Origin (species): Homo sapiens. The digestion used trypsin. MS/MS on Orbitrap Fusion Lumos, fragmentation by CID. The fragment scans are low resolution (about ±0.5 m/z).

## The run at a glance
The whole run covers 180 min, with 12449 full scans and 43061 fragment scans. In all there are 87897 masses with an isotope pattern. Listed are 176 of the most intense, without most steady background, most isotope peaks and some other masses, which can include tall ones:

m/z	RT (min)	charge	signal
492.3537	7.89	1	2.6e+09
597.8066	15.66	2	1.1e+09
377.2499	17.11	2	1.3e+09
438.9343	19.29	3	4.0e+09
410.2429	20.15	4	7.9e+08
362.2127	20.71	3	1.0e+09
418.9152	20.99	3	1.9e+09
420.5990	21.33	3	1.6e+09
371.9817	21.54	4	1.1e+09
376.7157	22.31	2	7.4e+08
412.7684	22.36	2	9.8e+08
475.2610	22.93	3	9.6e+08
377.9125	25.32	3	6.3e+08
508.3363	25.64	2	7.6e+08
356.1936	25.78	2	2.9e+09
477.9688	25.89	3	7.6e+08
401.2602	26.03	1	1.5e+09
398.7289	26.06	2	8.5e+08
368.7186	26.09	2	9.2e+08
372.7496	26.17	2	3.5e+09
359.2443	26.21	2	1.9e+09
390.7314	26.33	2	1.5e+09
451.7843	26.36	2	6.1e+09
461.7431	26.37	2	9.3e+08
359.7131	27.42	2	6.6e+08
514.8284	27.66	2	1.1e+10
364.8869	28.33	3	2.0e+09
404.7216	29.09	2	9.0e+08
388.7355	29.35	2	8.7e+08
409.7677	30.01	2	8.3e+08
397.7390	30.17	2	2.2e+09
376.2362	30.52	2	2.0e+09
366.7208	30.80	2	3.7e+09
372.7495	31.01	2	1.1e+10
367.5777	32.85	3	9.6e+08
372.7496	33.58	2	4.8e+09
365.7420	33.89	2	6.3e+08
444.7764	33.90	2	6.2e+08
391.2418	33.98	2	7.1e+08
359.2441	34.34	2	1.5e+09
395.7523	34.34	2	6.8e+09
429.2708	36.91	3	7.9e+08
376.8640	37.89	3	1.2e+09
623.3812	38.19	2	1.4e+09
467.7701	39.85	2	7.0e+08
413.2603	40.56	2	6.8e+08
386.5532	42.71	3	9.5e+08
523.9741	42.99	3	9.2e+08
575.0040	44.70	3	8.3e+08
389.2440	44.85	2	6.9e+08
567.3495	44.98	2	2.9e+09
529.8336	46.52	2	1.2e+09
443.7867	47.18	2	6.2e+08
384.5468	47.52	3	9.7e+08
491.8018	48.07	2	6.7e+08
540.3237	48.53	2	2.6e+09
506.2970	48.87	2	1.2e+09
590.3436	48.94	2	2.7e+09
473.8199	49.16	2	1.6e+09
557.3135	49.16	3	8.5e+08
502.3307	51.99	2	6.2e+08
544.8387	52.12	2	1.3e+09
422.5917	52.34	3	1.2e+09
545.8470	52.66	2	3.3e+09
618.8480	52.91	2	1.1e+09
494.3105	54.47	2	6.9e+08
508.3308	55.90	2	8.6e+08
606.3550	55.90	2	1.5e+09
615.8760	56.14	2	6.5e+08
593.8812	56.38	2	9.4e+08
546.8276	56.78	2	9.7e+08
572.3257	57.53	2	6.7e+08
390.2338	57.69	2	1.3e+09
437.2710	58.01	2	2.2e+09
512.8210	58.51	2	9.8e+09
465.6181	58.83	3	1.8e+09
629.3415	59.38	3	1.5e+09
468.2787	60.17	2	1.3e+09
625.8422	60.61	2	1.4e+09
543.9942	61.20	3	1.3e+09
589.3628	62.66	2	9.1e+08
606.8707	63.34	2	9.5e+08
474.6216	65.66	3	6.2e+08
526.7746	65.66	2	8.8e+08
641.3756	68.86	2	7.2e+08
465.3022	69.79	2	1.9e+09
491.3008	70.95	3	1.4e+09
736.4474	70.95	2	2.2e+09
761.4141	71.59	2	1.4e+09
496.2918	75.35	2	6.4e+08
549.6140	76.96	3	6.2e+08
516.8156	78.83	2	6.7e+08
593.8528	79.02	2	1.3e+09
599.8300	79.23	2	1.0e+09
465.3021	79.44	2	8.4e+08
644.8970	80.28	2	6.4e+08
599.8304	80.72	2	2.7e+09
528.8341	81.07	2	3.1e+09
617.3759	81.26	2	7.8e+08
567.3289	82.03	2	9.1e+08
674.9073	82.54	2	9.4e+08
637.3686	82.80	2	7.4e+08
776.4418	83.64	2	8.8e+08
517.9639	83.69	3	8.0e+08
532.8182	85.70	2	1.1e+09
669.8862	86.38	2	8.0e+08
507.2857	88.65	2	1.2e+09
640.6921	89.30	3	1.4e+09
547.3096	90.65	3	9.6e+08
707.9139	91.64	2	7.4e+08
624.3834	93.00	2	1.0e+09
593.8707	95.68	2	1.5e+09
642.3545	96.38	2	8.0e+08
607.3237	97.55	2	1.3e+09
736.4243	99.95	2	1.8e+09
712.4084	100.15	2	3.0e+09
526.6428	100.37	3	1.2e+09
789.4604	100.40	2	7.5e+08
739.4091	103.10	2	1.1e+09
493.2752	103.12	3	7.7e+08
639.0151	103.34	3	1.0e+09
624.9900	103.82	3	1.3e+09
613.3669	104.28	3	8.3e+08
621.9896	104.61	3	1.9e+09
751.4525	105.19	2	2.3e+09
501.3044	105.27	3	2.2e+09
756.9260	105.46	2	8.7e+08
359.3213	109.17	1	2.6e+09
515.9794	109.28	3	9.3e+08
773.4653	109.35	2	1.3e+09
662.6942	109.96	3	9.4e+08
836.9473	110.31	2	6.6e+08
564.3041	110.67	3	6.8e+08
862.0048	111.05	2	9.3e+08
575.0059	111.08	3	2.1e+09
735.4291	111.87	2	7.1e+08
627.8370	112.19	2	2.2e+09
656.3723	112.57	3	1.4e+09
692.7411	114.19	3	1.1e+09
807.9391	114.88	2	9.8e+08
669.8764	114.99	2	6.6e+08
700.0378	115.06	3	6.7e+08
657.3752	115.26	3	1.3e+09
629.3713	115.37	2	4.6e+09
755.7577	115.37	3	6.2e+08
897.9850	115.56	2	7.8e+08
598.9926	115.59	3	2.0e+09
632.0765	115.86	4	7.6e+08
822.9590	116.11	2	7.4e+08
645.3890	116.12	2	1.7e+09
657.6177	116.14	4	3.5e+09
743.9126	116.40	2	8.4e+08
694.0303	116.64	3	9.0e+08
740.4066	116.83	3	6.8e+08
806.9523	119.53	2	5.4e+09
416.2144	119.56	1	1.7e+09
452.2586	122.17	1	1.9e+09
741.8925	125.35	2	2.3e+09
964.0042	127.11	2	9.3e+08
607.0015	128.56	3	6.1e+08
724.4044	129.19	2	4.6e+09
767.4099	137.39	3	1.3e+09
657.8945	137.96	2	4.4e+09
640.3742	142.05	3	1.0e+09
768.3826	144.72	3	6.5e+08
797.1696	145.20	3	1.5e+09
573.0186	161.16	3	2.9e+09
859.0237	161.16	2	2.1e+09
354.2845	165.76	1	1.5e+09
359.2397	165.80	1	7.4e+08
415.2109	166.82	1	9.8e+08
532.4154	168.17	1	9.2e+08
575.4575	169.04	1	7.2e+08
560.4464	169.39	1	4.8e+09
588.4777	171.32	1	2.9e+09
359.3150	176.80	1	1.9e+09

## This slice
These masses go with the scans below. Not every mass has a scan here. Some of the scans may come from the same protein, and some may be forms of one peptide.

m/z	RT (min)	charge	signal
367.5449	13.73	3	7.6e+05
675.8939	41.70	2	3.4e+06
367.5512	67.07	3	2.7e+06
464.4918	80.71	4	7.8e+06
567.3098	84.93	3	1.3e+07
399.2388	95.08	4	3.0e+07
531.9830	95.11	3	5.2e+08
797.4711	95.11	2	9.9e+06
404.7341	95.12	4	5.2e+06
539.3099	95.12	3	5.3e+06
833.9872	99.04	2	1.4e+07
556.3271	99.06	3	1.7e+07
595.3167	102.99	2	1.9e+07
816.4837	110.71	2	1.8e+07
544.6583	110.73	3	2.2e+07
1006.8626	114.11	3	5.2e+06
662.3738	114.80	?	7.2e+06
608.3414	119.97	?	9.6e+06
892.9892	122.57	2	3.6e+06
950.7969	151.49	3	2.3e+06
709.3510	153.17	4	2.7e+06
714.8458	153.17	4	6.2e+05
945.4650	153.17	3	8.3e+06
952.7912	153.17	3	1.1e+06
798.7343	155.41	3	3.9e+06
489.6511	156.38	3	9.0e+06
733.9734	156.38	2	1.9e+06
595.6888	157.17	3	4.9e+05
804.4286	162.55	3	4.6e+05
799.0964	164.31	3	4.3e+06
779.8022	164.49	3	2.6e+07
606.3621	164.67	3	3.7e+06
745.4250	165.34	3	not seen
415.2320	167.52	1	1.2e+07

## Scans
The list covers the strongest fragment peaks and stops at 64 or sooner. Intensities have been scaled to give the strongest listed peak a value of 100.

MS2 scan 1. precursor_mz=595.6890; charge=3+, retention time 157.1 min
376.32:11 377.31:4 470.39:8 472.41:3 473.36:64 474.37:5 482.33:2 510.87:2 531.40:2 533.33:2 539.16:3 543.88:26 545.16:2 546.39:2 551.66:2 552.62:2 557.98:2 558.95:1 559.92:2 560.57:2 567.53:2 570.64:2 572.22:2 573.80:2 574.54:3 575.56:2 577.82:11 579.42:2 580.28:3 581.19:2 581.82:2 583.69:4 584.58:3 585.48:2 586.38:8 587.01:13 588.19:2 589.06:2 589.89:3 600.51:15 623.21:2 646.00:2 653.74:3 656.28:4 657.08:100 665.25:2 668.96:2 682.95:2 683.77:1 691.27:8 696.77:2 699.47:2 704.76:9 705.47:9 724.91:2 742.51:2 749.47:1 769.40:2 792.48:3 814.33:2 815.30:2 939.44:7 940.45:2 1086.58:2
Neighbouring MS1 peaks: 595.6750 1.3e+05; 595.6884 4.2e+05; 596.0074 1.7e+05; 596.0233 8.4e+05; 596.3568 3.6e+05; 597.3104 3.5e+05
ID: [+229.1629]-FMNAVFFLLPK[+229.1629]
Match probability: 0.99
Protein: DNA-dependent protein kinase catalytic subunit (PRKDC, P78527)
Ions assigned: 657.08: b9++; 473.36: y2+; 543.88: b7++; 600.51: b8++; 376.32: y1+; 704.76: y10++; 586.38: y3+; 470.39: b6++; 939.44: b6+; 474.37: y2+ 13C; 377.31: b1+; 792.48: b5+; 1086.58: b7+; 940.45: b6+ 13C

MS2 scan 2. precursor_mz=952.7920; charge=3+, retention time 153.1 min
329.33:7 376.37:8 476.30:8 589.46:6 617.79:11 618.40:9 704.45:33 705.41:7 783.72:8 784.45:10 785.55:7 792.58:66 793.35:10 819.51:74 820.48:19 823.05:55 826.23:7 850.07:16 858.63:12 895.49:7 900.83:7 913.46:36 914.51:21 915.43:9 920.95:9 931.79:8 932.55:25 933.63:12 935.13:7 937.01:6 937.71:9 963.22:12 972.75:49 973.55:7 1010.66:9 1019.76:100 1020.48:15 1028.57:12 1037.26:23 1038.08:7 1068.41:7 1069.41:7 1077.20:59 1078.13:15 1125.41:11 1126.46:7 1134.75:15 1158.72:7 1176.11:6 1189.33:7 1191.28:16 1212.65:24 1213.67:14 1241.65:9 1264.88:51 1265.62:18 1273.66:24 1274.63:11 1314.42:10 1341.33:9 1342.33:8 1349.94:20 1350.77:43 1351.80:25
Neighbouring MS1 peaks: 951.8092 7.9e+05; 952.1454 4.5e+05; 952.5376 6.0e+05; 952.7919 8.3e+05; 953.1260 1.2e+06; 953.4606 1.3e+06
ID: [+229.1629]-VFLDDLPEDFSDALDEYNMK[+229.1629], carrying a sodium ion in place of a proton (+21.982 Da) at an undetermined site
Match probability: 0.90
Protein: Probable ATP-dependent RNA helicase DDX60 (DDX60, Q8IY21)
Ions assigned: 1019.76: y15++; 819.51: b5+; 792.58: y11++; 1077.20: y16++; 823.05: b12++; 1264.88: y19++; 972.75: b15++; 913.46: y5+; 704.45: b4+; 932.55: b6+; 1273.66: b9+; 1212.65: y8+; 1037.26: b16++; 820.48: b5+ 13C; 850.07: y12++; 1191.28: y18++; 1134.75: y17++; 1213.67: y8+ 13C; 1028.57: y6+; 858.63: b13++; 933.63: b6+ 13C; 963.22: y14++; 1274.63: b9+ 13C; 784.45: y4+; 1010.66: y15-H2O++; 376.37: y1+; 476.30: b2+; 895.49: y5-H2O+; 329.33: b1+; 705.41: b4+ 13C; 1158.72: b8+; 785.55: y4+ 13C; 589.46: b3+

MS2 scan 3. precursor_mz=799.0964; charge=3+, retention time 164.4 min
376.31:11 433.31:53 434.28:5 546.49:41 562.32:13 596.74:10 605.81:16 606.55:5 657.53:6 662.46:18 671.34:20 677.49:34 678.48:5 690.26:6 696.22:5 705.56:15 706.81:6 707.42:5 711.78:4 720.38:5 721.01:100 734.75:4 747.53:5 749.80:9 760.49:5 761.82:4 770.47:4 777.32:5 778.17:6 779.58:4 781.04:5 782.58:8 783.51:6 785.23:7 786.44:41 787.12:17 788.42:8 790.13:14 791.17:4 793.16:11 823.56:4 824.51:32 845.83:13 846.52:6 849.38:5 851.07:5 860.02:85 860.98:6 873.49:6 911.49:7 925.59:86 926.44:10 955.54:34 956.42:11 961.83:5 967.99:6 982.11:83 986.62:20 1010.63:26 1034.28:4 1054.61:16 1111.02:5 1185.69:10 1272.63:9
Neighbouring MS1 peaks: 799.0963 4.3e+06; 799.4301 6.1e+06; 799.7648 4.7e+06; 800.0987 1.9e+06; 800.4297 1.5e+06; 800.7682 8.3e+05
ID: [+229.1629]-VAAC[+57.0215]ELLHSMVMFMLGK[+229.1629]
Match probability: 0.99
Protein: DNA-dependent protein kinase catalytic subunit (PRKDC, P78527)
Ions assigned: 721.01: b11++; 925.59: b14++; 860.02: b13++; 982.11: b15++; 433.31: y2+; 786.44: b12++; 546.49: y3+; 677.49: y4+; 955.54: y6+; 824.51: y5+; 1010.63: b16++; 986.62: b7+; 671.34: b10++; 662.46: b10-H2O++; 1054.61: y7+; 605.81: b9++; 705.56: y10++; 562.32: b8++; 956.42: y6+ 13C; 376.31: y1+; 793.16: p-H2O+++; 1185.69: y8+; 1272.63: y9+; 873.49: b6+; 760.49: b5+; 678.48: y4+ 13C; 434.28: y2+ 13C; 1034.28: y16++

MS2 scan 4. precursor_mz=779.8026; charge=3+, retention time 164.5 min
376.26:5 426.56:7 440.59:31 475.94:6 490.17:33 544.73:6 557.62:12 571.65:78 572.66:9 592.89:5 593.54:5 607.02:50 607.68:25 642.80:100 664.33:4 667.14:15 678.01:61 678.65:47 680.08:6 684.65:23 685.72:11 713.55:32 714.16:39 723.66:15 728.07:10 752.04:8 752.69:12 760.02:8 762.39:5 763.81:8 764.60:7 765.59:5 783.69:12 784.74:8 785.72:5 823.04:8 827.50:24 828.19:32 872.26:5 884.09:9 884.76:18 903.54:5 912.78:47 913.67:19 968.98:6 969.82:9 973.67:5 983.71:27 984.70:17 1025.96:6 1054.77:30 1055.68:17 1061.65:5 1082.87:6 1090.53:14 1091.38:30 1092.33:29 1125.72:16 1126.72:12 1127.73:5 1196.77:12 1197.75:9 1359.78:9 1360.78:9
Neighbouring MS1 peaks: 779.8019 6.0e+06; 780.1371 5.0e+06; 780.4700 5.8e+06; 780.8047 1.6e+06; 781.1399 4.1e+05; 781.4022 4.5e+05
ID: [+229.1629]-YK[+229.1629]EVYAAAAEVLGLILR
Match probability: 0.99
Protein: DNA-dependent protein kinase catalytic subunit (PRKDC, P78527)
Ions assigned: 642.80: b7++; 571.65: y5+; 678.01: b8++; 607.02: b6++; 912.78: y8+ or b13++; 490.17: b4++; 713.55: b9++; 440.59: b3++; 1054.77: y10+; 983.71: y9+; 827.50: b11++; 684.65: y6+; 984.70: y9+ 13C; 1055.68: y10+ 13C; 1125.72: y11+; 1126.72: y11+ 13C; 1196.77: y12+; 783.69: y7+; 685.72: y6+ 13C; 884.09: b12++; 1197.75: y12+ 13C; 1360.78: y13+ 13C; 1359.78: y13+; 572.66: y5+ 13C; 784.74: y7+ 13C; 1025.96: b15++

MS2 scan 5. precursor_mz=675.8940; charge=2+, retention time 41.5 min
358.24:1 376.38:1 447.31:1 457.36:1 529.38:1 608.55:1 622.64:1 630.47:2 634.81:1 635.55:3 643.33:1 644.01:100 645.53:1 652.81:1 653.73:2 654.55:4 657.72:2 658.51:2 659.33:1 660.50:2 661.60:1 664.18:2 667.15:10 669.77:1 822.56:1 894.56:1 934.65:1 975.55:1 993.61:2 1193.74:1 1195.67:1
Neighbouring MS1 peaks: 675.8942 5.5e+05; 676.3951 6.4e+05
ID: [+229.1629]-QVSNM[+15.9949]VAK[+229.1629]
Match probability: 0.90
Protein: DNA-dependent protein kinase catalytic subunit (PRKDC, P78527)
Ions assigned: 667.15: p-H2O++

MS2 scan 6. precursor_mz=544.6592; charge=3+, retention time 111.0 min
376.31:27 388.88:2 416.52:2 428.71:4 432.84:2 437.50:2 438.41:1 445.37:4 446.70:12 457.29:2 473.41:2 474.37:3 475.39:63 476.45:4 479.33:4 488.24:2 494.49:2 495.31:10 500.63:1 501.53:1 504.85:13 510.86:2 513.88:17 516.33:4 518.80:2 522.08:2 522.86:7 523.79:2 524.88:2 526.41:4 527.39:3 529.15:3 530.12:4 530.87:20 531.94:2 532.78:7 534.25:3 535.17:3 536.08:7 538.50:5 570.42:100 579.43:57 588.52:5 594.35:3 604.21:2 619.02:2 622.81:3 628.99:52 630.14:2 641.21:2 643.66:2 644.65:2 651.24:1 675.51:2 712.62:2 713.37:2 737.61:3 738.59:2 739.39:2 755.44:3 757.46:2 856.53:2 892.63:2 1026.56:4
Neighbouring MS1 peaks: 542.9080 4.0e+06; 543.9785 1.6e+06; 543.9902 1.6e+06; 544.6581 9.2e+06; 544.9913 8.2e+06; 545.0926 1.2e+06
ID: [+229.1629]-SDDPIVTSLVK[+229.1629]
Match probability: 0.99
Protein: Probable ATP-dependent RNA helicase DDX60 (DDX60, Q8IY21)
Ions assigned: 570.42: y3-H2O+ or b9-H2O++; 475.39: y2+; 579.43: b9++; 628.99: b10++; 376.31: y1+; 513.88: b8-H2O++; 495.31: y7++; 522.86: b8++; 588.52: y3+; 479.33: b7++; 1026.56: b8-H2O+; 476.45: y2+ 13C; 388.88: y5++; 856.53: b6+; 757.46: b5+

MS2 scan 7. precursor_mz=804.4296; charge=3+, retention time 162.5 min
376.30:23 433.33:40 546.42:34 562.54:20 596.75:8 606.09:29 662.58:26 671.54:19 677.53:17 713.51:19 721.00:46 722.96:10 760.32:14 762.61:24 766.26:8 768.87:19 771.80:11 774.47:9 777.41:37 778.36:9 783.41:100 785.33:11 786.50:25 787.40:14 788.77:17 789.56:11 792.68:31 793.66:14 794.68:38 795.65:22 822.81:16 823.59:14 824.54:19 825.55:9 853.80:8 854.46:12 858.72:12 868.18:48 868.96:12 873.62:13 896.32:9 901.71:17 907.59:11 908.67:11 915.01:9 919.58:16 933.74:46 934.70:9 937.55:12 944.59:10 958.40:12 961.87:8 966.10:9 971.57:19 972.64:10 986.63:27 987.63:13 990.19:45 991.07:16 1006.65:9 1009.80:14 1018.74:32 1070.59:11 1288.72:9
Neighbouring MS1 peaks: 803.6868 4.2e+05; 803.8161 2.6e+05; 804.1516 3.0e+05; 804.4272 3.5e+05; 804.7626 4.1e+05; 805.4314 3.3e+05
Relative to scan 3, this peptide measures about 16.00 Da heavier. Recurring here: that scan's b8++, b9++, b11++, y1+, y2+, y3+, y4+ and y5+. Shifted by that mass, divided by the ion's charge: scan 3's b12++ to 794.68, b13++ to 868.18, b14++ to 933.74, b15++ to 990.19, b16++ to 1018.74.
ID: [+229.1629]-VAAC[+57.0215]ELLHSMVM[+15.9949]FMLGK[+229.1629]
Match probability: 0.99
Protein: DNA-dependent protein kinase catalytic subunit (PRKDC, P78527)
Ions assigned: 868.18: b13++; 933.74: b14++; 721.00: b11++; 990.19: b15++; 433.33: y2+; 794.68: b12++; 546.42: y3+; 1018.74: b16++; 606.09: b9++; 986.63: b7+; 662.58: b10-H2O++; 376.30: y1+; 562.54: b8++; 824.54: y5+; 713.51: y10++; 671.54: b10++ or y15+++; 971.57: y6+; 677.53: y4+; 987.63: b7+ 13C; 873.62: b6+; 1070.59: y7+; 972.64: y6+ 13C; 1288.72: y9+; 1006.65: y15++; 825.55: y5+ 13C

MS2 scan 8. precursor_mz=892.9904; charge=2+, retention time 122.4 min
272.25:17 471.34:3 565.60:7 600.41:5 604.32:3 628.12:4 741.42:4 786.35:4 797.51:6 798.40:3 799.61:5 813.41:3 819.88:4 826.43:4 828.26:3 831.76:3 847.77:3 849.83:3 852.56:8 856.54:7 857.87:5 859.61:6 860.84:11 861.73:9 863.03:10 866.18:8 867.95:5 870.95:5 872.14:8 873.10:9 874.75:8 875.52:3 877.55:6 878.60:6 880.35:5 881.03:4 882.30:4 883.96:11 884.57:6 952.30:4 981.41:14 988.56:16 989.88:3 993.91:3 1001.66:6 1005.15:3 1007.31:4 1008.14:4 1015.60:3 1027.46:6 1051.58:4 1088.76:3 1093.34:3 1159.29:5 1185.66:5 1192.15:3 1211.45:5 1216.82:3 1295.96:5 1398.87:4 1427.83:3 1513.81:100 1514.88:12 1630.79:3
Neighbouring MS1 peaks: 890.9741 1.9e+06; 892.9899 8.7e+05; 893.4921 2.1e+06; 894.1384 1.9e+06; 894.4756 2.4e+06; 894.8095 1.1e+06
ID: [+229.1629]-QLEFLQPLAEDPR
Match probability: 0.99
Protein: Carbohydrate sulfotransferase 3 (CHST3, Q7LGC8)
Ions assigned: 1513.81: b11+; 272.25: y2+; 988.56: b6+; 1514.88: b11+ 13C; 860.84: b5+; 883.96: p-H2O++; 797.51: y7+; 1185.66: y10+; 600.41: b3+; 1398.87: b10+; 798.40: y7+ 13C; 1427.83: y12+; 471.34: b2+

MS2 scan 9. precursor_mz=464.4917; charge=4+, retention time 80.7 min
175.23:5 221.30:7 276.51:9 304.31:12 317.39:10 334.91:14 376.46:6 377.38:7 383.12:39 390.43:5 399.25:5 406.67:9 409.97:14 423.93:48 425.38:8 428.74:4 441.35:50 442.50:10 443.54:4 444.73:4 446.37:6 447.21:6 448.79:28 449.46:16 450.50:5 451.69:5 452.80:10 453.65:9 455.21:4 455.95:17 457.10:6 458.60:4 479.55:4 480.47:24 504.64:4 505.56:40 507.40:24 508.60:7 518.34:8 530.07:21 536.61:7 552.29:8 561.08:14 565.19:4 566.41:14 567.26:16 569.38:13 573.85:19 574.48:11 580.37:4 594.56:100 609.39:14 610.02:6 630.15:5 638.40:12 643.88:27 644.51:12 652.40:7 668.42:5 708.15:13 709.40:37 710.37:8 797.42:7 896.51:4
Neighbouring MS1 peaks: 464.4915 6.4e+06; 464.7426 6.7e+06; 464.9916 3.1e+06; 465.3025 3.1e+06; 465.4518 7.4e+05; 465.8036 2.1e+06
ID: [+229.1629]-NYMAHLVEVQHER
Match probability: 0.99
Protein: Integrator complex subunit 1 (INTS1, Q8N201)
Ions assigned: 594.56: b8++; 441.35: y3+; 423.93: b5++; 505.56: y8++; 383.12: y9+++; 709.40: b4+; 448.79: y7++; 643.88: b9++; 507.40: b2+; 480.47: b6++; 530.07: b7++; 573.85: y9++; 609.39: y10++; 561.08: b12+++; 334.91: y5++; 569.38: y4+; 708.15: b10++; 638.40: b3+; 304.31: y2+; 442.50: y3+ 13C; 406.67: y10+++; 518.34: b11+++; 710.37: b4+ 13C; 221.30: y3++; 508.60: b2+ 13C; 797.42: y6+; 668.42: y5+; 175.23: y1+; 399.25: y6++; 896.51: y7+

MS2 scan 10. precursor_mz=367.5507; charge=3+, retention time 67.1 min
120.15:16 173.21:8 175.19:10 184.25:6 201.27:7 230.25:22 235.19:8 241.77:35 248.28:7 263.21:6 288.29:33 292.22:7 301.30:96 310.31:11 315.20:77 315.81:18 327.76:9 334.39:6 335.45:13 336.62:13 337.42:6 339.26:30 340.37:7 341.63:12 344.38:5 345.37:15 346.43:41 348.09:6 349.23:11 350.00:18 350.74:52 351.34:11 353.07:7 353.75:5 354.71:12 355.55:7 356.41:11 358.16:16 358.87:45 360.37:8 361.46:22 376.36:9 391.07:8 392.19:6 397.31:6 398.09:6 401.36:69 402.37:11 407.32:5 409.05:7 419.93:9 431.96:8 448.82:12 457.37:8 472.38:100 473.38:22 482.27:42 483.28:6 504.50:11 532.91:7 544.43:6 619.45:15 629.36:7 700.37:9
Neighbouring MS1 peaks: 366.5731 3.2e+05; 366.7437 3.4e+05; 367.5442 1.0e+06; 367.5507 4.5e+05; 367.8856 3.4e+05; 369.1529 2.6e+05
ID: [+229.1629]-HDFAIIR
Match probability: 0.98
Protein: 2-oxoadipate dehydrogenase complex component E1 (DHTKD1, Q96HY7)
Ions assigned: 472.38: y4+; 315.20: b3++; 401.36: y3+; 350.74: b4++; 482.27: b2+; 241.77: b2++; 288.29: y2+; 339.26: a1+; 473.38: y4+ 13C; 120.15: imm F; 619.45: y5+; 402.37: y3+ 13C; 310.31: y5++; 175.19: y1+; 700.37: b4+; 629.36: b3+; 201.27: y3++; 483.28: b2+ 13C; 184.25: b1++; 407.32: b5++

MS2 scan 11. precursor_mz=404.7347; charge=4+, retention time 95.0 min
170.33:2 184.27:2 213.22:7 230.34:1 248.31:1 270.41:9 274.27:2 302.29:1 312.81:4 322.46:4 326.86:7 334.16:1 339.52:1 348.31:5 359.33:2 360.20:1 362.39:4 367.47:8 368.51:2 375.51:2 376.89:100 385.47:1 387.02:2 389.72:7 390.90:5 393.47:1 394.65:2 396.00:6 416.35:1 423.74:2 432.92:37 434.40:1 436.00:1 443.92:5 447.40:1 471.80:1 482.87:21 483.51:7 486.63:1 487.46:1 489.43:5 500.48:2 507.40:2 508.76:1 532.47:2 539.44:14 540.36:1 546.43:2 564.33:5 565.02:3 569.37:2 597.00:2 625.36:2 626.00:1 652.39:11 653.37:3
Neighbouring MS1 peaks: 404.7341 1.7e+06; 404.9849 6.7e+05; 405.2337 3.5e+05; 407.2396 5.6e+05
ID: [+229.1629]-HGDLPDIQIK[+229.1629] with a sodium ion in place of a proton (+21.982 Da); the site is not settled
Match probability: 0.90
Protein: DNA-dependent protein kinase catalytic subunit (PRKDC, P78527)
Ions assigned: 482.87: y6++; 539.44: b3+ or y7++; 652.39: b4+; 270.41: b3++; 367.47: b1+; 443.92: b6++; 489.43: y2+; 653.37: b4+ 13C; 597.00: y8++; 625.36: y9++; 500.48: b7++; 359.33: y1-NH3+; 368.51: b1+ 13C

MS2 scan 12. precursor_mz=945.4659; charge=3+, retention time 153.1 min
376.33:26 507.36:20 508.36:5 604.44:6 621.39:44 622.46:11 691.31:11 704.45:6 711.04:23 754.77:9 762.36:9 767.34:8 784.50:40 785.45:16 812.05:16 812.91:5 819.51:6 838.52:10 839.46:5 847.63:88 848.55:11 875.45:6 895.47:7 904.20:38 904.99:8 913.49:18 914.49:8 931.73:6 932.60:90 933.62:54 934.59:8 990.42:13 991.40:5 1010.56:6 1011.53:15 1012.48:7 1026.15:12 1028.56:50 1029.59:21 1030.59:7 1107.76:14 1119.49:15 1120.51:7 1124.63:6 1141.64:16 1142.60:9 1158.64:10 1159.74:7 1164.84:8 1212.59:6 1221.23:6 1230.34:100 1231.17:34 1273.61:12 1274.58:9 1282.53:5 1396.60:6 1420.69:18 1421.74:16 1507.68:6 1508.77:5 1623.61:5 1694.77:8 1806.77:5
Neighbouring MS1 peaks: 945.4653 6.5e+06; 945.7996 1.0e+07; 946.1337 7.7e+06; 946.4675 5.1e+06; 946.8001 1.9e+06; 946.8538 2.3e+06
Against scan 2, the neutral mass is about 21.98 Da lighter. Shared peaks include that scan's b6+, b8+, b9+, y1+, y4+, y5+, y6+ and y8+. Shifted by that mass, divided by the ion's charge: that scan's b12++ to 812.05, b13++ to 847.63, b16++ to 1026.15.
ID: [+229.1629]-VFLDDLPEDFSDALDEYNMK[+229.1629]
Match probability: 0.99
Protein: Probable ATP-dependent RNA helicase DDX60 (DDX60, Q8IY21)
Ions assigned: 1230.34: b19++; 932.60: b6+; 847.63: b13++; 933.62: b6+ 13C; 1028.56: y6+; 621.39: y3+; 784.50: y4+; 904.20: b14++; 376.33: y1+; 711.04: b10++; 507.36: y2+; 1420.69: b10+; 913.49: y5+; 785.45: y4+ 13C; 812.05: b12++; 1421.74: b10+ 13C; 1141.64: y7+; 1011.53: y6-NH3+ or b7-H2O+; 1107.76: b17++; 1273.61: b9+; 1026.15: b16++; 622.46: y3+ 13C; 1158.64: b8+; 838.52: b13-H2O++; 754.77: b11++; 1274.58: b9+ 13C; 1142.60: y7+ 13C; 767.34: y4-NH3+; 1164.84: b18++; 1159.74: b8+ 13C; 1010.56: y6-H2O+; 1221.23: b19-H2O++; 1212.59: y8+; 604.44: y3-NH3+; 704.45: b4+; 1124.63: y7-NH3+; 819.51: b5+; 1507.68: b11+; 508.36: y2+ 13C; 1508.77: b11+ 13C

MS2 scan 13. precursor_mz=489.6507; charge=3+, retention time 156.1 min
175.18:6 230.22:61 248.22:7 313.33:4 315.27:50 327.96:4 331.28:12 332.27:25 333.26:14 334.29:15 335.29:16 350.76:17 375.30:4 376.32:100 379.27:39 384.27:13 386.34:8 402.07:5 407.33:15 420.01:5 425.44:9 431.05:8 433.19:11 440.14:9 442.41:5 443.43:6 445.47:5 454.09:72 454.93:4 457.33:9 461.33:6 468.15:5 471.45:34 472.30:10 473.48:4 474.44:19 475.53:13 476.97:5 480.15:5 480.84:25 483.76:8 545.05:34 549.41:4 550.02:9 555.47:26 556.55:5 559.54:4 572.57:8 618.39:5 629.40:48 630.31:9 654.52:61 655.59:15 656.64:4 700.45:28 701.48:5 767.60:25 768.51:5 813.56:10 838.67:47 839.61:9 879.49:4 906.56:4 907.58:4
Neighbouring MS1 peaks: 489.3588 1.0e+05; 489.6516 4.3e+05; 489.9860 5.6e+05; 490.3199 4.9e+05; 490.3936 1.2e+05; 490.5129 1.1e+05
ID: [+229.1629]-LVLVLAHLFGR
Match probability: 0.99
Protein: Probable ATP-dependent RNA helicase DDX60 (DDX60, Q8IY21)
Ions assigned: 654.52: b4+; 315.27: a1+ or y5++; 629.40: y5+; 838.67: b6+; 379.27: y3+; 545.05: b8++; 700.45: y6+; 555.47: b3+; 767.60: b5+; 350.76: y6++; 655.59: b4+ 13C; 407.33: y7++; 384.27: b5++; 813.56: y7+; 630.31: y5+ 13C; 839.61: b6+ 13C; 175.18: y1+; 420.01: b6++; 701.48: y6+ 13C; 768.51: b5+ 13C; 442.41: b2+; 618.39: b9++; 556.55: b3+ 13C

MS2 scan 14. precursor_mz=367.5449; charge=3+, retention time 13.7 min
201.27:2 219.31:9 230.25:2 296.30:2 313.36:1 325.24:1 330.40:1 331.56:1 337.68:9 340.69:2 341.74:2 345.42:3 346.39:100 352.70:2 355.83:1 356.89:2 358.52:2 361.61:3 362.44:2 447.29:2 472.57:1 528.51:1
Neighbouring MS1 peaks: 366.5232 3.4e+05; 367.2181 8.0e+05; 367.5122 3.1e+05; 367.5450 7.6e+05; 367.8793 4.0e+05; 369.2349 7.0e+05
ID: unknown

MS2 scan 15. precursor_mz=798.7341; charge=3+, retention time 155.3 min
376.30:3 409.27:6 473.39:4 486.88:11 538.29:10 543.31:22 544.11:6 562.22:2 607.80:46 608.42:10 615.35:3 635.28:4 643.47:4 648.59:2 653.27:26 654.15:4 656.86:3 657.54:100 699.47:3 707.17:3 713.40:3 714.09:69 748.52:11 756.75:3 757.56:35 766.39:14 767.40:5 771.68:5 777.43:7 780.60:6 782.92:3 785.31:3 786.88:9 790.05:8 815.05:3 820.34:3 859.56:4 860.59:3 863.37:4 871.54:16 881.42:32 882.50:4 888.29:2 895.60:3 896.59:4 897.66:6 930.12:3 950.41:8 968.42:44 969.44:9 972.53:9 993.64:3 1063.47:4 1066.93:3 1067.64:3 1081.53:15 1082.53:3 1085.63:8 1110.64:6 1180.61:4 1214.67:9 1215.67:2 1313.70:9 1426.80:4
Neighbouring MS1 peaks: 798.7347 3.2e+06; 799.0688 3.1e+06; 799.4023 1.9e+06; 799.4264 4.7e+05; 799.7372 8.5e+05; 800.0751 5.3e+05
ID: [+229.1629]-GQTVEDLLEVLSDIDEM[+15.9949]SR
Match probability: 0.99
Protein: Integrator complex subunit 1 (INTS1, Q8N201)
Ions assigned: 657.54: b10++; 714.09: b11++; 607.80: b9++; 968.42: y8+; 757.56: b12++; 881.42: y7+; 653.27: y5+; 543.31: b8++; 871.54: b14++; 1081.53: y9+; 766.39: y6+; 486.88: b7++; 748.52: b12-H2O++; 538.29: y4+; 1313.70: b10+; 972.53: b7+; 969.44: y8+ 13C; 1214.67: b9+; 1085.63: b8+; 950.41: y8-H2O+; 409.27: y3+; 1110.64: b18++; 767.40: y6+ 13C; 863.37: y7-H2O+; 882.50: y7+ 13C; 1426.80: b11+; 859.56: b6+; 1063.47: y9-H2O+; 1180.61: y10+; 654.15: y5+ 13C; 635.28: y5-H2O+; 1082.53: y9+ 13C; 815.05: b13++; 615.35: b4+; 1067.64: b8-H2O+; 993.64: b16++; 860.59: b6+ 13C; 1215.67: b9+ 13C

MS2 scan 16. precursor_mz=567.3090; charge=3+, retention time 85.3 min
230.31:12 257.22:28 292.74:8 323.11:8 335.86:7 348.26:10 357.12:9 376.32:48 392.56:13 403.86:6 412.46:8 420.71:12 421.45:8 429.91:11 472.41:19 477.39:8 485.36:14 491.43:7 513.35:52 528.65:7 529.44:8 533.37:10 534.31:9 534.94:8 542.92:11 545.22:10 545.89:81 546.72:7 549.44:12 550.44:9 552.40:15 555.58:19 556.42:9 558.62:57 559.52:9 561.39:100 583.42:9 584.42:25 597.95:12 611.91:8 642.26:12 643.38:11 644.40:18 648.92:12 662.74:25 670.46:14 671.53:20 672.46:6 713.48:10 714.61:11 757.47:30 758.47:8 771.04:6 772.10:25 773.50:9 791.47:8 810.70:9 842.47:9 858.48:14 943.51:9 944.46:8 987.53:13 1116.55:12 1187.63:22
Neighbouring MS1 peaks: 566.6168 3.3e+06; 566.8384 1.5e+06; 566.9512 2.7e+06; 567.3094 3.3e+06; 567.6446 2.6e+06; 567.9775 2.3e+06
ID: [+229.1629]-WNNITEEAHK[+229.1629]
Match probability: 0.99
Protein: Probable ATP-dependent RNA helicase DDX60 (DDX60, Q8IY21)
Ions assigned: 561.39: p-H2O+++; 558.62: b7++; 513.35: y2+; 376.32: y1+; 757.47: b4+; 257.22: y2++; 662.74: b9++; 584.42: y3+; 1187.63: b8+; 472.41: y6++; 644.40: b3+; 858.48: b5+; 485.36: b6-H2O++; 987.53: b6+; 1116.55: b7+; 429.91: b5++; 713.48: y4+; 943.51: y6+; 842.47: y5+; 292.74: y3++; 758.47: b4+ 13C; 528.65: y7++

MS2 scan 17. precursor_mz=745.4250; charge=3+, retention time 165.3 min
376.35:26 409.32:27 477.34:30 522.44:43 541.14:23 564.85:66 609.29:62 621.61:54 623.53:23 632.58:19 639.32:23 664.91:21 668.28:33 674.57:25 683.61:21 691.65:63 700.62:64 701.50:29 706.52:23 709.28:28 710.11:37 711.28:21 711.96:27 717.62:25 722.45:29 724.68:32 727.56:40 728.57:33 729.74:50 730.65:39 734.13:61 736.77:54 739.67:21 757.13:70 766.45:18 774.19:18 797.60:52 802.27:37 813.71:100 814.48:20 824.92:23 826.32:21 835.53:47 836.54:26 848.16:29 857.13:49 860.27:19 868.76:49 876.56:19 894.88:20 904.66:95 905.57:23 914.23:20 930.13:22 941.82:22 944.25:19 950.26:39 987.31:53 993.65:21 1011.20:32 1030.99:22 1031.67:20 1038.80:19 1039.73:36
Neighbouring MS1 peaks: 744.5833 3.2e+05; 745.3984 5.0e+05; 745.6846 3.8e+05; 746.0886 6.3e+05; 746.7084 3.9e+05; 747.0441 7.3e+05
ID: [+229.1629]-LSPSAASDAVLSALLSIFSR
Match probability: 0.90
Protein: Integrator complex subunit 1 (INTS1, Q8N201)
Ions assigned: 813.71: b15++; 757.13: b14++; 564.85: b10++; 700.62: b13++; 609.29: y5+; 621.61: b11++; 987.31: b18++; 857.13: b16++; 835.53: y7+; 522.44: y4+; 848.16: b16-H2O++; 722.45: y6+; 409.32: y3+; 836.54: y7+ 13C; 639.32: y12++; 1030.99: b19++; 664.91: b12++; 993.65: y9+

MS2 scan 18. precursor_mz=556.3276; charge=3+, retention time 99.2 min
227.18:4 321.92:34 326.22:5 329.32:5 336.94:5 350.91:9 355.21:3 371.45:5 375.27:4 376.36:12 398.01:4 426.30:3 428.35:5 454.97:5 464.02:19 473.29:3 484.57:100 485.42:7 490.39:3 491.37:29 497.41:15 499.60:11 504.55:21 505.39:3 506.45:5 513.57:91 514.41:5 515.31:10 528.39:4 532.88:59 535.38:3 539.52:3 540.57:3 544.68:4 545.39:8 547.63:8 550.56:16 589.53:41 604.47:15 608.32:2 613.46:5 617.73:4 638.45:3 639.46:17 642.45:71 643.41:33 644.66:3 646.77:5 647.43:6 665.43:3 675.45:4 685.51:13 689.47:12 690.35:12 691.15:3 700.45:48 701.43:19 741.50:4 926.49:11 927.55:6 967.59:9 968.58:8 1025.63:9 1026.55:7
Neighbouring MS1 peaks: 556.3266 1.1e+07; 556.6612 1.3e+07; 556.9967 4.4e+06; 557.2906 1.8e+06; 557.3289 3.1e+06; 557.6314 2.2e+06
ID: [+229.1629]-VVQGSPEVPGITVR
Match probability: 0.99
Protein: Integrator complex subunit 1 (INTS1, Q8N201)
Ions assigned: 484.57: y9++; 513.57: b8++; 642.45: y6+; 700.45: b5+; 321.92: y6++; 643.41: y6+ 13C; 504.55: b8-H2O++; 464.02: b7++; 701.43: b5+ 13C; 550.56: p-H2O+++; 926.49: b7+; 350.91: b5++; 1025.63: b8+; 967.59: y9+; 545.39: y5+; 1026.55: b8+ 13C; 927.55: b7+ 13C; 613.46: b4+; 329.32: b1+; 371.45: y7++; 428.35: b2+; 375.27: y3+; 741.50: y7+

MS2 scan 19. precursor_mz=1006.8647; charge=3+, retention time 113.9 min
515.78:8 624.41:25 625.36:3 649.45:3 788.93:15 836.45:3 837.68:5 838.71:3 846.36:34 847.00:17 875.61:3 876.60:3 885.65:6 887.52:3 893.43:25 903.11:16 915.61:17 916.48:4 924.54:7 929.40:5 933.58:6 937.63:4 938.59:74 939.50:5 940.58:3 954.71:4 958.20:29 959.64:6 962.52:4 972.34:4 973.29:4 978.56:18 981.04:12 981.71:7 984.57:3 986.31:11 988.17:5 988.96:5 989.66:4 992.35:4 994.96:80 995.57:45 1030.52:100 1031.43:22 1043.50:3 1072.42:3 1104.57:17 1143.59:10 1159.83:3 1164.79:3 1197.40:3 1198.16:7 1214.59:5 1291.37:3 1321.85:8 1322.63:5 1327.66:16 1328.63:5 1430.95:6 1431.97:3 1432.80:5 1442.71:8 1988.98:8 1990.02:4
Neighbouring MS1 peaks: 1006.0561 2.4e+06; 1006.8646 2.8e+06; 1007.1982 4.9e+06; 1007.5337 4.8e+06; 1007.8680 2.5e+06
ID: [+229.1629]-SSSTGNLLDK[+229.1629]DDLAIPPPDYGAASR
Match probability: 0.99
Protein: BAR/IMD domain-containing adapter protein 2 (BAIAP2, Q9UQB8)
Ions assigned: 1030.52: y10+; 994.96: b15++; 938.59: b14++; 846.36: b12++; 958.20: y16++; 624.41: y6+; 1031.43: y10+ 13C; 1104.57: b9+; 1327.66: y13+; 903.11: b13++; 788.93: b11++; 986.31: b15-H2O++; 1143.59: y11+; 515.78: y10++; 1988.98: b15+; 1442.71: y14+; 1198.16: b19++; 933.58: y9+; 1214.59: y12+; 1328.63: y13+ 13C; 1990.02: b15+ 13C; 989.66: b8+; 876.60: b7+; 625.36: y6+ 13C; 836.45: y8+; 1043.50: b16++; 649.45: b5+

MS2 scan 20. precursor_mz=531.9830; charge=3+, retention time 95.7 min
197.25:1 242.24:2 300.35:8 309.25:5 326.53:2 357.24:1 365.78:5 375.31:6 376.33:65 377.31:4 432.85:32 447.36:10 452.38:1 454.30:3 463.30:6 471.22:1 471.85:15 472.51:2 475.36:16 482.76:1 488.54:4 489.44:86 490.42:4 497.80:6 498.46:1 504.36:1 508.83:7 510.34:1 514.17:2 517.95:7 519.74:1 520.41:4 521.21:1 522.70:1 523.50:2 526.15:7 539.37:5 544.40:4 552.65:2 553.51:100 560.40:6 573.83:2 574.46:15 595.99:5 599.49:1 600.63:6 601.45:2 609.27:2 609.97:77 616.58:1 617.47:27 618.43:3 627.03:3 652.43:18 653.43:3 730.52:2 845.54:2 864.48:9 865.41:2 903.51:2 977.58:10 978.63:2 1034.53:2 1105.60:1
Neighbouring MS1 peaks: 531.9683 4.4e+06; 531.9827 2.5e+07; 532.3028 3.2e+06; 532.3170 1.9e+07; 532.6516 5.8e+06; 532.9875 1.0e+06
Against scan 11, this peptide measures about 21.98 Da lighter. The peaks in common include that scan's b4+ and y2+. Moved by the same mass, divided by the ion's charge: scan 11's b6++ to 432.85, y6++ to 471.85.
ID: [+229.1629]-HGDLPDIQIK[+229.1629]
Match probability: 0.99
Protein: DNA-dependent protein kinase catalytic subunit (PRKDC, P78527)
Ions assigned: 553.51: b8++; 489.44: y2+; 609.97: b9++; 376.33: y1+; 432.85: b6++; 617.47: y3+; 652.43: b4+; 471.85: y6++; 977.58: b7+; 864.48: b6+; 375.31: b5++; 365.78: y4++; 539.37: b3+; 309.25: y3++; 544.40: b8-H2O++; 490.42: y2+ 13C; 377.31: y1+ 13C; 618.43: y3+ 13C; 653.43: b4+ 13C; 730.52: y4+; 978.63: b7+ 13C; 845.54: y5+; 865.41: b6+ 13C; 1105.60: b8+

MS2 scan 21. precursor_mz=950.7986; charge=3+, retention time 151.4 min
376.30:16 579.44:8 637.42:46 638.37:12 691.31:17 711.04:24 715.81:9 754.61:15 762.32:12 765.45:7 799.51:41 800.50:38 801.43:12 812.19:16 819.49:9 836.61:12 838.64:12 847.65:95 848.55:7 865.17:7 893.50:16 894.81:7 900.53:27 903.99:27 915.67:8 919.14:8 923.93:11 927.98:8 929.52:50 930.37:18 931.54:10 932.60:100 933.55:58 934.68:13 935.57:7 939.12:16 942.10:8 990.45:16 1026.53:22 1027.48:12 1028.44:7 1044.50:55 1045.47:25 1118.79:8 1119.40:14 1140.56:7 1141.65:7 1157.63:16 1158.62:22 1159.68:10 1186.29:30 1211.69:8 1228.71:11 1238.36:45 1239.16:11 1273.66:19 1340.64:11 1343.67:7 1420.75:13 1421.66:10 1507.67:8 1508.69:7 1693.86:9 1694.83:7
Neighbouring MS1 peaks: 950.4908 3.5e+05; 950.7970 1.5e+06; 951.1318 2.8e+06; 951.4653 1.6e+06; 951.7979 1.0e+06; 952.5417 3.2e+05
Against scan 12, the neutral mass is about 16.00 Da heavier. The peaks in common include that scan's b10+, b10++, b11+, b11++, b12++, b13++, b14++ and y1+. Moved by the same mass, divided by the ion's charge: that scan's b19++ to 1238.36, y3+ to 637.42, y4+ to 800.50, y5+ to 929.52, y6+ to 1044.50.
ID: [+229.1629]-VFLDDLPEDFSDALDEYNM[+15.9949]K[+229.1629]
Match probability: 0.99
Protein: Probable ATP-dependent RNA helicase DDX60 (DDX60, Q8IY21)
Ions assigned: 932.60: b6+; 847.65: b13++; 933.55: b6+ 13C; 1044.50: y6+; 929.52: y5+; 637.42: y3+; 1238.36: b19++; 800.50: y4+; 903.99: b14++; 1045.47: y6+ 13C; 711.04: b10++; 1158.62: b8+; 1273.66: b9+; 930.37: y5+ 13C; 1157.63: y7+; 812.19: b12++; 376.30: y1+; 754.61: b11++; 1420.75: b10+; 801.43: y4+ 13C; 638.37: y3+ 13C; 838.64: b13-H2O++ or y12-NH3++; 1228.71: y8+; 1421.66: b10+ 13C; 1159.68: b8+ 13C; 715.81: y10++; 1693.86: b13+; 819.49: b5+; 1211.69: y8-NH3+; 1507.67: b11+; 579.44: y7++; 1694.83: b13+ 13C; 1141.65: b8-NH3+; 1343.67: y9+; 1508.69: b11+ 13C; 1140.56: y7-NH3+

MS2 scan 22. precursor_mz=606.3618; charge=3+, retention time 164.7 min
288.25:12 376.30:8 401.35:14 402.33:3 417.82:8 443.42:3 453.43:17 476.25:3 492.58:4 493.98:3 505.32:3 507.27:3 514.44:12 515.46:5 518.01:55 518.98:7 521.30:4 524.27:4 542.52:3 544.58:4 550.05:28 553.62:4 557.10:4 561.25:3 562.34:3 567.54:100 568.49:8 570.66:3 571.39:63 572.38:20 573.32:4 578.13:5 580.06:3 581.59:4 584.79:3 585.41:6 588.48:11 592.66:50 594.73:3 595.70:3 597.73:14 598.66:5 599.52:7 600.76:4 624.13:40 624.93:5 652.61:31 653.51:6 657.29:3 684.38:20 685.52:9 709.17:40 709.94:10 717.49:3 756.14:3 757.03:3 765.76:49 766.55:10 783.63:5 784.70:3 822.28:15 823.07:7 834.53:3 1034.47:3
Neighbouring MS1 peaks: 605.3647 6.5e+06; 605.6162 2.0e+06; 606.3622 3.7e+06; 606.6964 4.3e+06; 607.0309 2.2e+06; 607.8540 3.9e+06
Compared with scan 4, this peptide measures about 520.32 Da lighter. Recurring here: that scan's y5+, y6+ and y7+. Shifted by that mass, divided by the ion's charge: scan 4's b9++ to 453.43 (b7++ here), b11++ to 567.54 (b9++ here), b12++ to 624.13 (b10++ here), b15++ to 765.76 (b13++ here).
ID: [+229.1629]-EVYAAAAEVLGLILR
Match probability: 0.99
Protein: DNA-dependent protein kinase catalytic subunit (PRKDC, P78527)
Ions assigned: 567.54: b9++; 571.39: y5+; 518.01: b8++; 765.76: b13++; 709.17: b12++; 624.13: b10++; 652.61: b11++; 684.38: y6+; 572.38: y5+ 13C; 453.43: b7++; 822.28: b14++; 401.35: y3+; 514.44: y4+; 288.25: y2+; 685.52: y6+ 13C; 783.63: y7+; 515.46: y4+ 13C; 402.33: y3+ 13C; 834.53: b6+; 784.70: y7+ 13C

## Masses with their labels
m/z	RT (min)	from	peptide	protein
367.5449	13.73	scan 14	unknown	-
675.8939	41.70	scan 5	[+229.1629]-QVSNM[+15.9949]VAK[+229.1629]	PRKDC
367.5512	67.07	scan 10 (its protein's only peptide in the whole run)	[+229.1629]-HDFAIIR	DHTKD1 (rests on one peptide)
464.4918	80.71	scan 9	[+229.1629]-NYMAHLVEVQHER	INTS1
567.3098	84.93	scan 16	[+229.1629]-WNNITEEAHK[+229.1629]	DDX60
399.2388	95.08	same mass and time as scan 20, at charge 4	[+229.1629]-HGDLPDIQIK[+229.1629]	PRKDC
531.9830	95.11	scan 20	[+229.1629]-HGDLPDIQIK[+229.1629]	PRKDC
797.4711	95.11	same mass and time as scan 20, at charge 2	[+229.1629]-HGDLPDIQIK[+229.1629]	PRKDC
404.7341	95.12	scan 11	[+229.1629]-HGDLPDIQIK[+229.1629] plus a sodium ion in place of a proton (+21.982 Da), site not determined	PRKDC
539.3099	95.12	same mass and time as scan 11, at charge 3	[+229.1629]-HGDLPDIQIK[+229.1629] with a sodium ion in place of a proton (+21.982 Da) (unlocalised)	PRKDC
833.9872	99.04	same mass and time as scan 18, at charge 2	[+229.1629]-VVQGSPEVPGITVR	INTS1
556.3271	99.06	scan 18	[+229.1629]-VVQGSPEVPGITVR	INTS1
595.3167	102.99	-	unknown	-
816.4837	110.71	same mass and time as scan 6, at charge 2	[+229.1629]-SDDPIVTSLVK[+229.1629]	DDX60
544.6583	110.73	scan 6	[+229.1629]-SDDPIVTSLVK[+229.1629]	DDX60
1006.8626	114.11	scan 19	[+229.1629]-SSSTGNLLDK[+229.1629]DDLAIPPPDYGAASR	BAIAP2
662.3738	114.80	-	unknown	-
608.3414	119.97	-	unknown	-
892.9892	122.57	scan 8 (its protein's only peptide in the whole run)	[+229.1629]-QLEFLQPLAEDPR	CHST3 (rests on one peptide)
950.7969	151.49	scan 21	[+229.1629]-VFLDDLPEDFSDALDEYNM[+15.9949]K[+229.1629]	DDX60
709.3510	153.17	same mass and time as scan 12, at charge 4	[+229.1629]-VFLDDLPEDFSDALDEYNMK[+229.1629]	DDX60
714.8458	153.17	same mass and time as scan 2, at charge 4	[+229.1629]-VFLDDLPEDFSDALDEYNMK[+229.1629] and a sodium ion in place of a proton (+21.982 Da), position not fixed by the fragments	DDX60
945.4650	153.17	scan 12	[+229.1629]-VFLDDLPEDFSDALDEYNMK[+229.1629]	DDX60
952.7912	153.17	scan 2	[+229.1629]-VFLDDLPEDFSDALDEYNMK[+229.1629] with a sodium ion in place of a proton (+21.982 Da); the site is not settled	DDX60
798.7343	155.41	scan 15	[+229.1629]-GQTVEDLLEVLSDIDEM[+15.9949]SR	INTS1
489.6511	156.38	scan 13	[+229.1629]-LVLVLAHLFGR	DDX60
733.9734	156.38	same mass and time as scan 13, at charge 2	[+229.1629]-LVLVLAHLFGR	DDX60
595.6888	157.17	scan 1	[+229.1629]-FMNAVFFLLPK[+229.1629]	PRKDC
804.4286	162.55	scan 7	[+229.1629]-VAAC[+57.0215]ELLHSMVM[+15.9949]FMLGK[+229.1629]	PRKDC
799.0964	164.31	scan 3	[+229.1629]-VAAC[+57.0215]ELLHSMVMFMLGK[+229.1629]	PRKDC
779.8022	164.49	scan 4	[+229.1629]-YK[+229.1629]EVYAAAAEVLGLILR	PRKDC
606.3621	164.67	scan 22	[+229.1629]-EVYAAAAEVLGLILR	PRKDC
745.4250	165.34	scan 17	[+229.1629]-LSPSAASDAVLSALLSIFSR	INTS1
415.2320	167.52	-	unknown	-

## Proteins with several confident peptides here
- Scans 1, 3, 4, 5, 7, 11, 20 and 22: 6 peptides of DNA-dependent protein kinase catalytic subunit (PRKDC, P78527). These scans cover residues 322-329, 928-944, 2312-2328, 2378-2388 and 2777-2786 of its 4128 residues.
- Scans 2, 6, 12, 13, 16 and 21: 4 peptides of Probable ATP-dependent RNA helicase DDX60 (DDX60, Q8IY21). These scans cover residues 235-244, 482-492, 1483-1493 and 1512-1531 of its 1712 residues.
- Scans 9, 15, 17 and 18: 4 peptides of Integrator complex subunit 1 (INTS1, Q8N201). These scans cover residues 1107-1126, 1284-1296, 1391-1404 and 2057-2075 of its 2190 residues.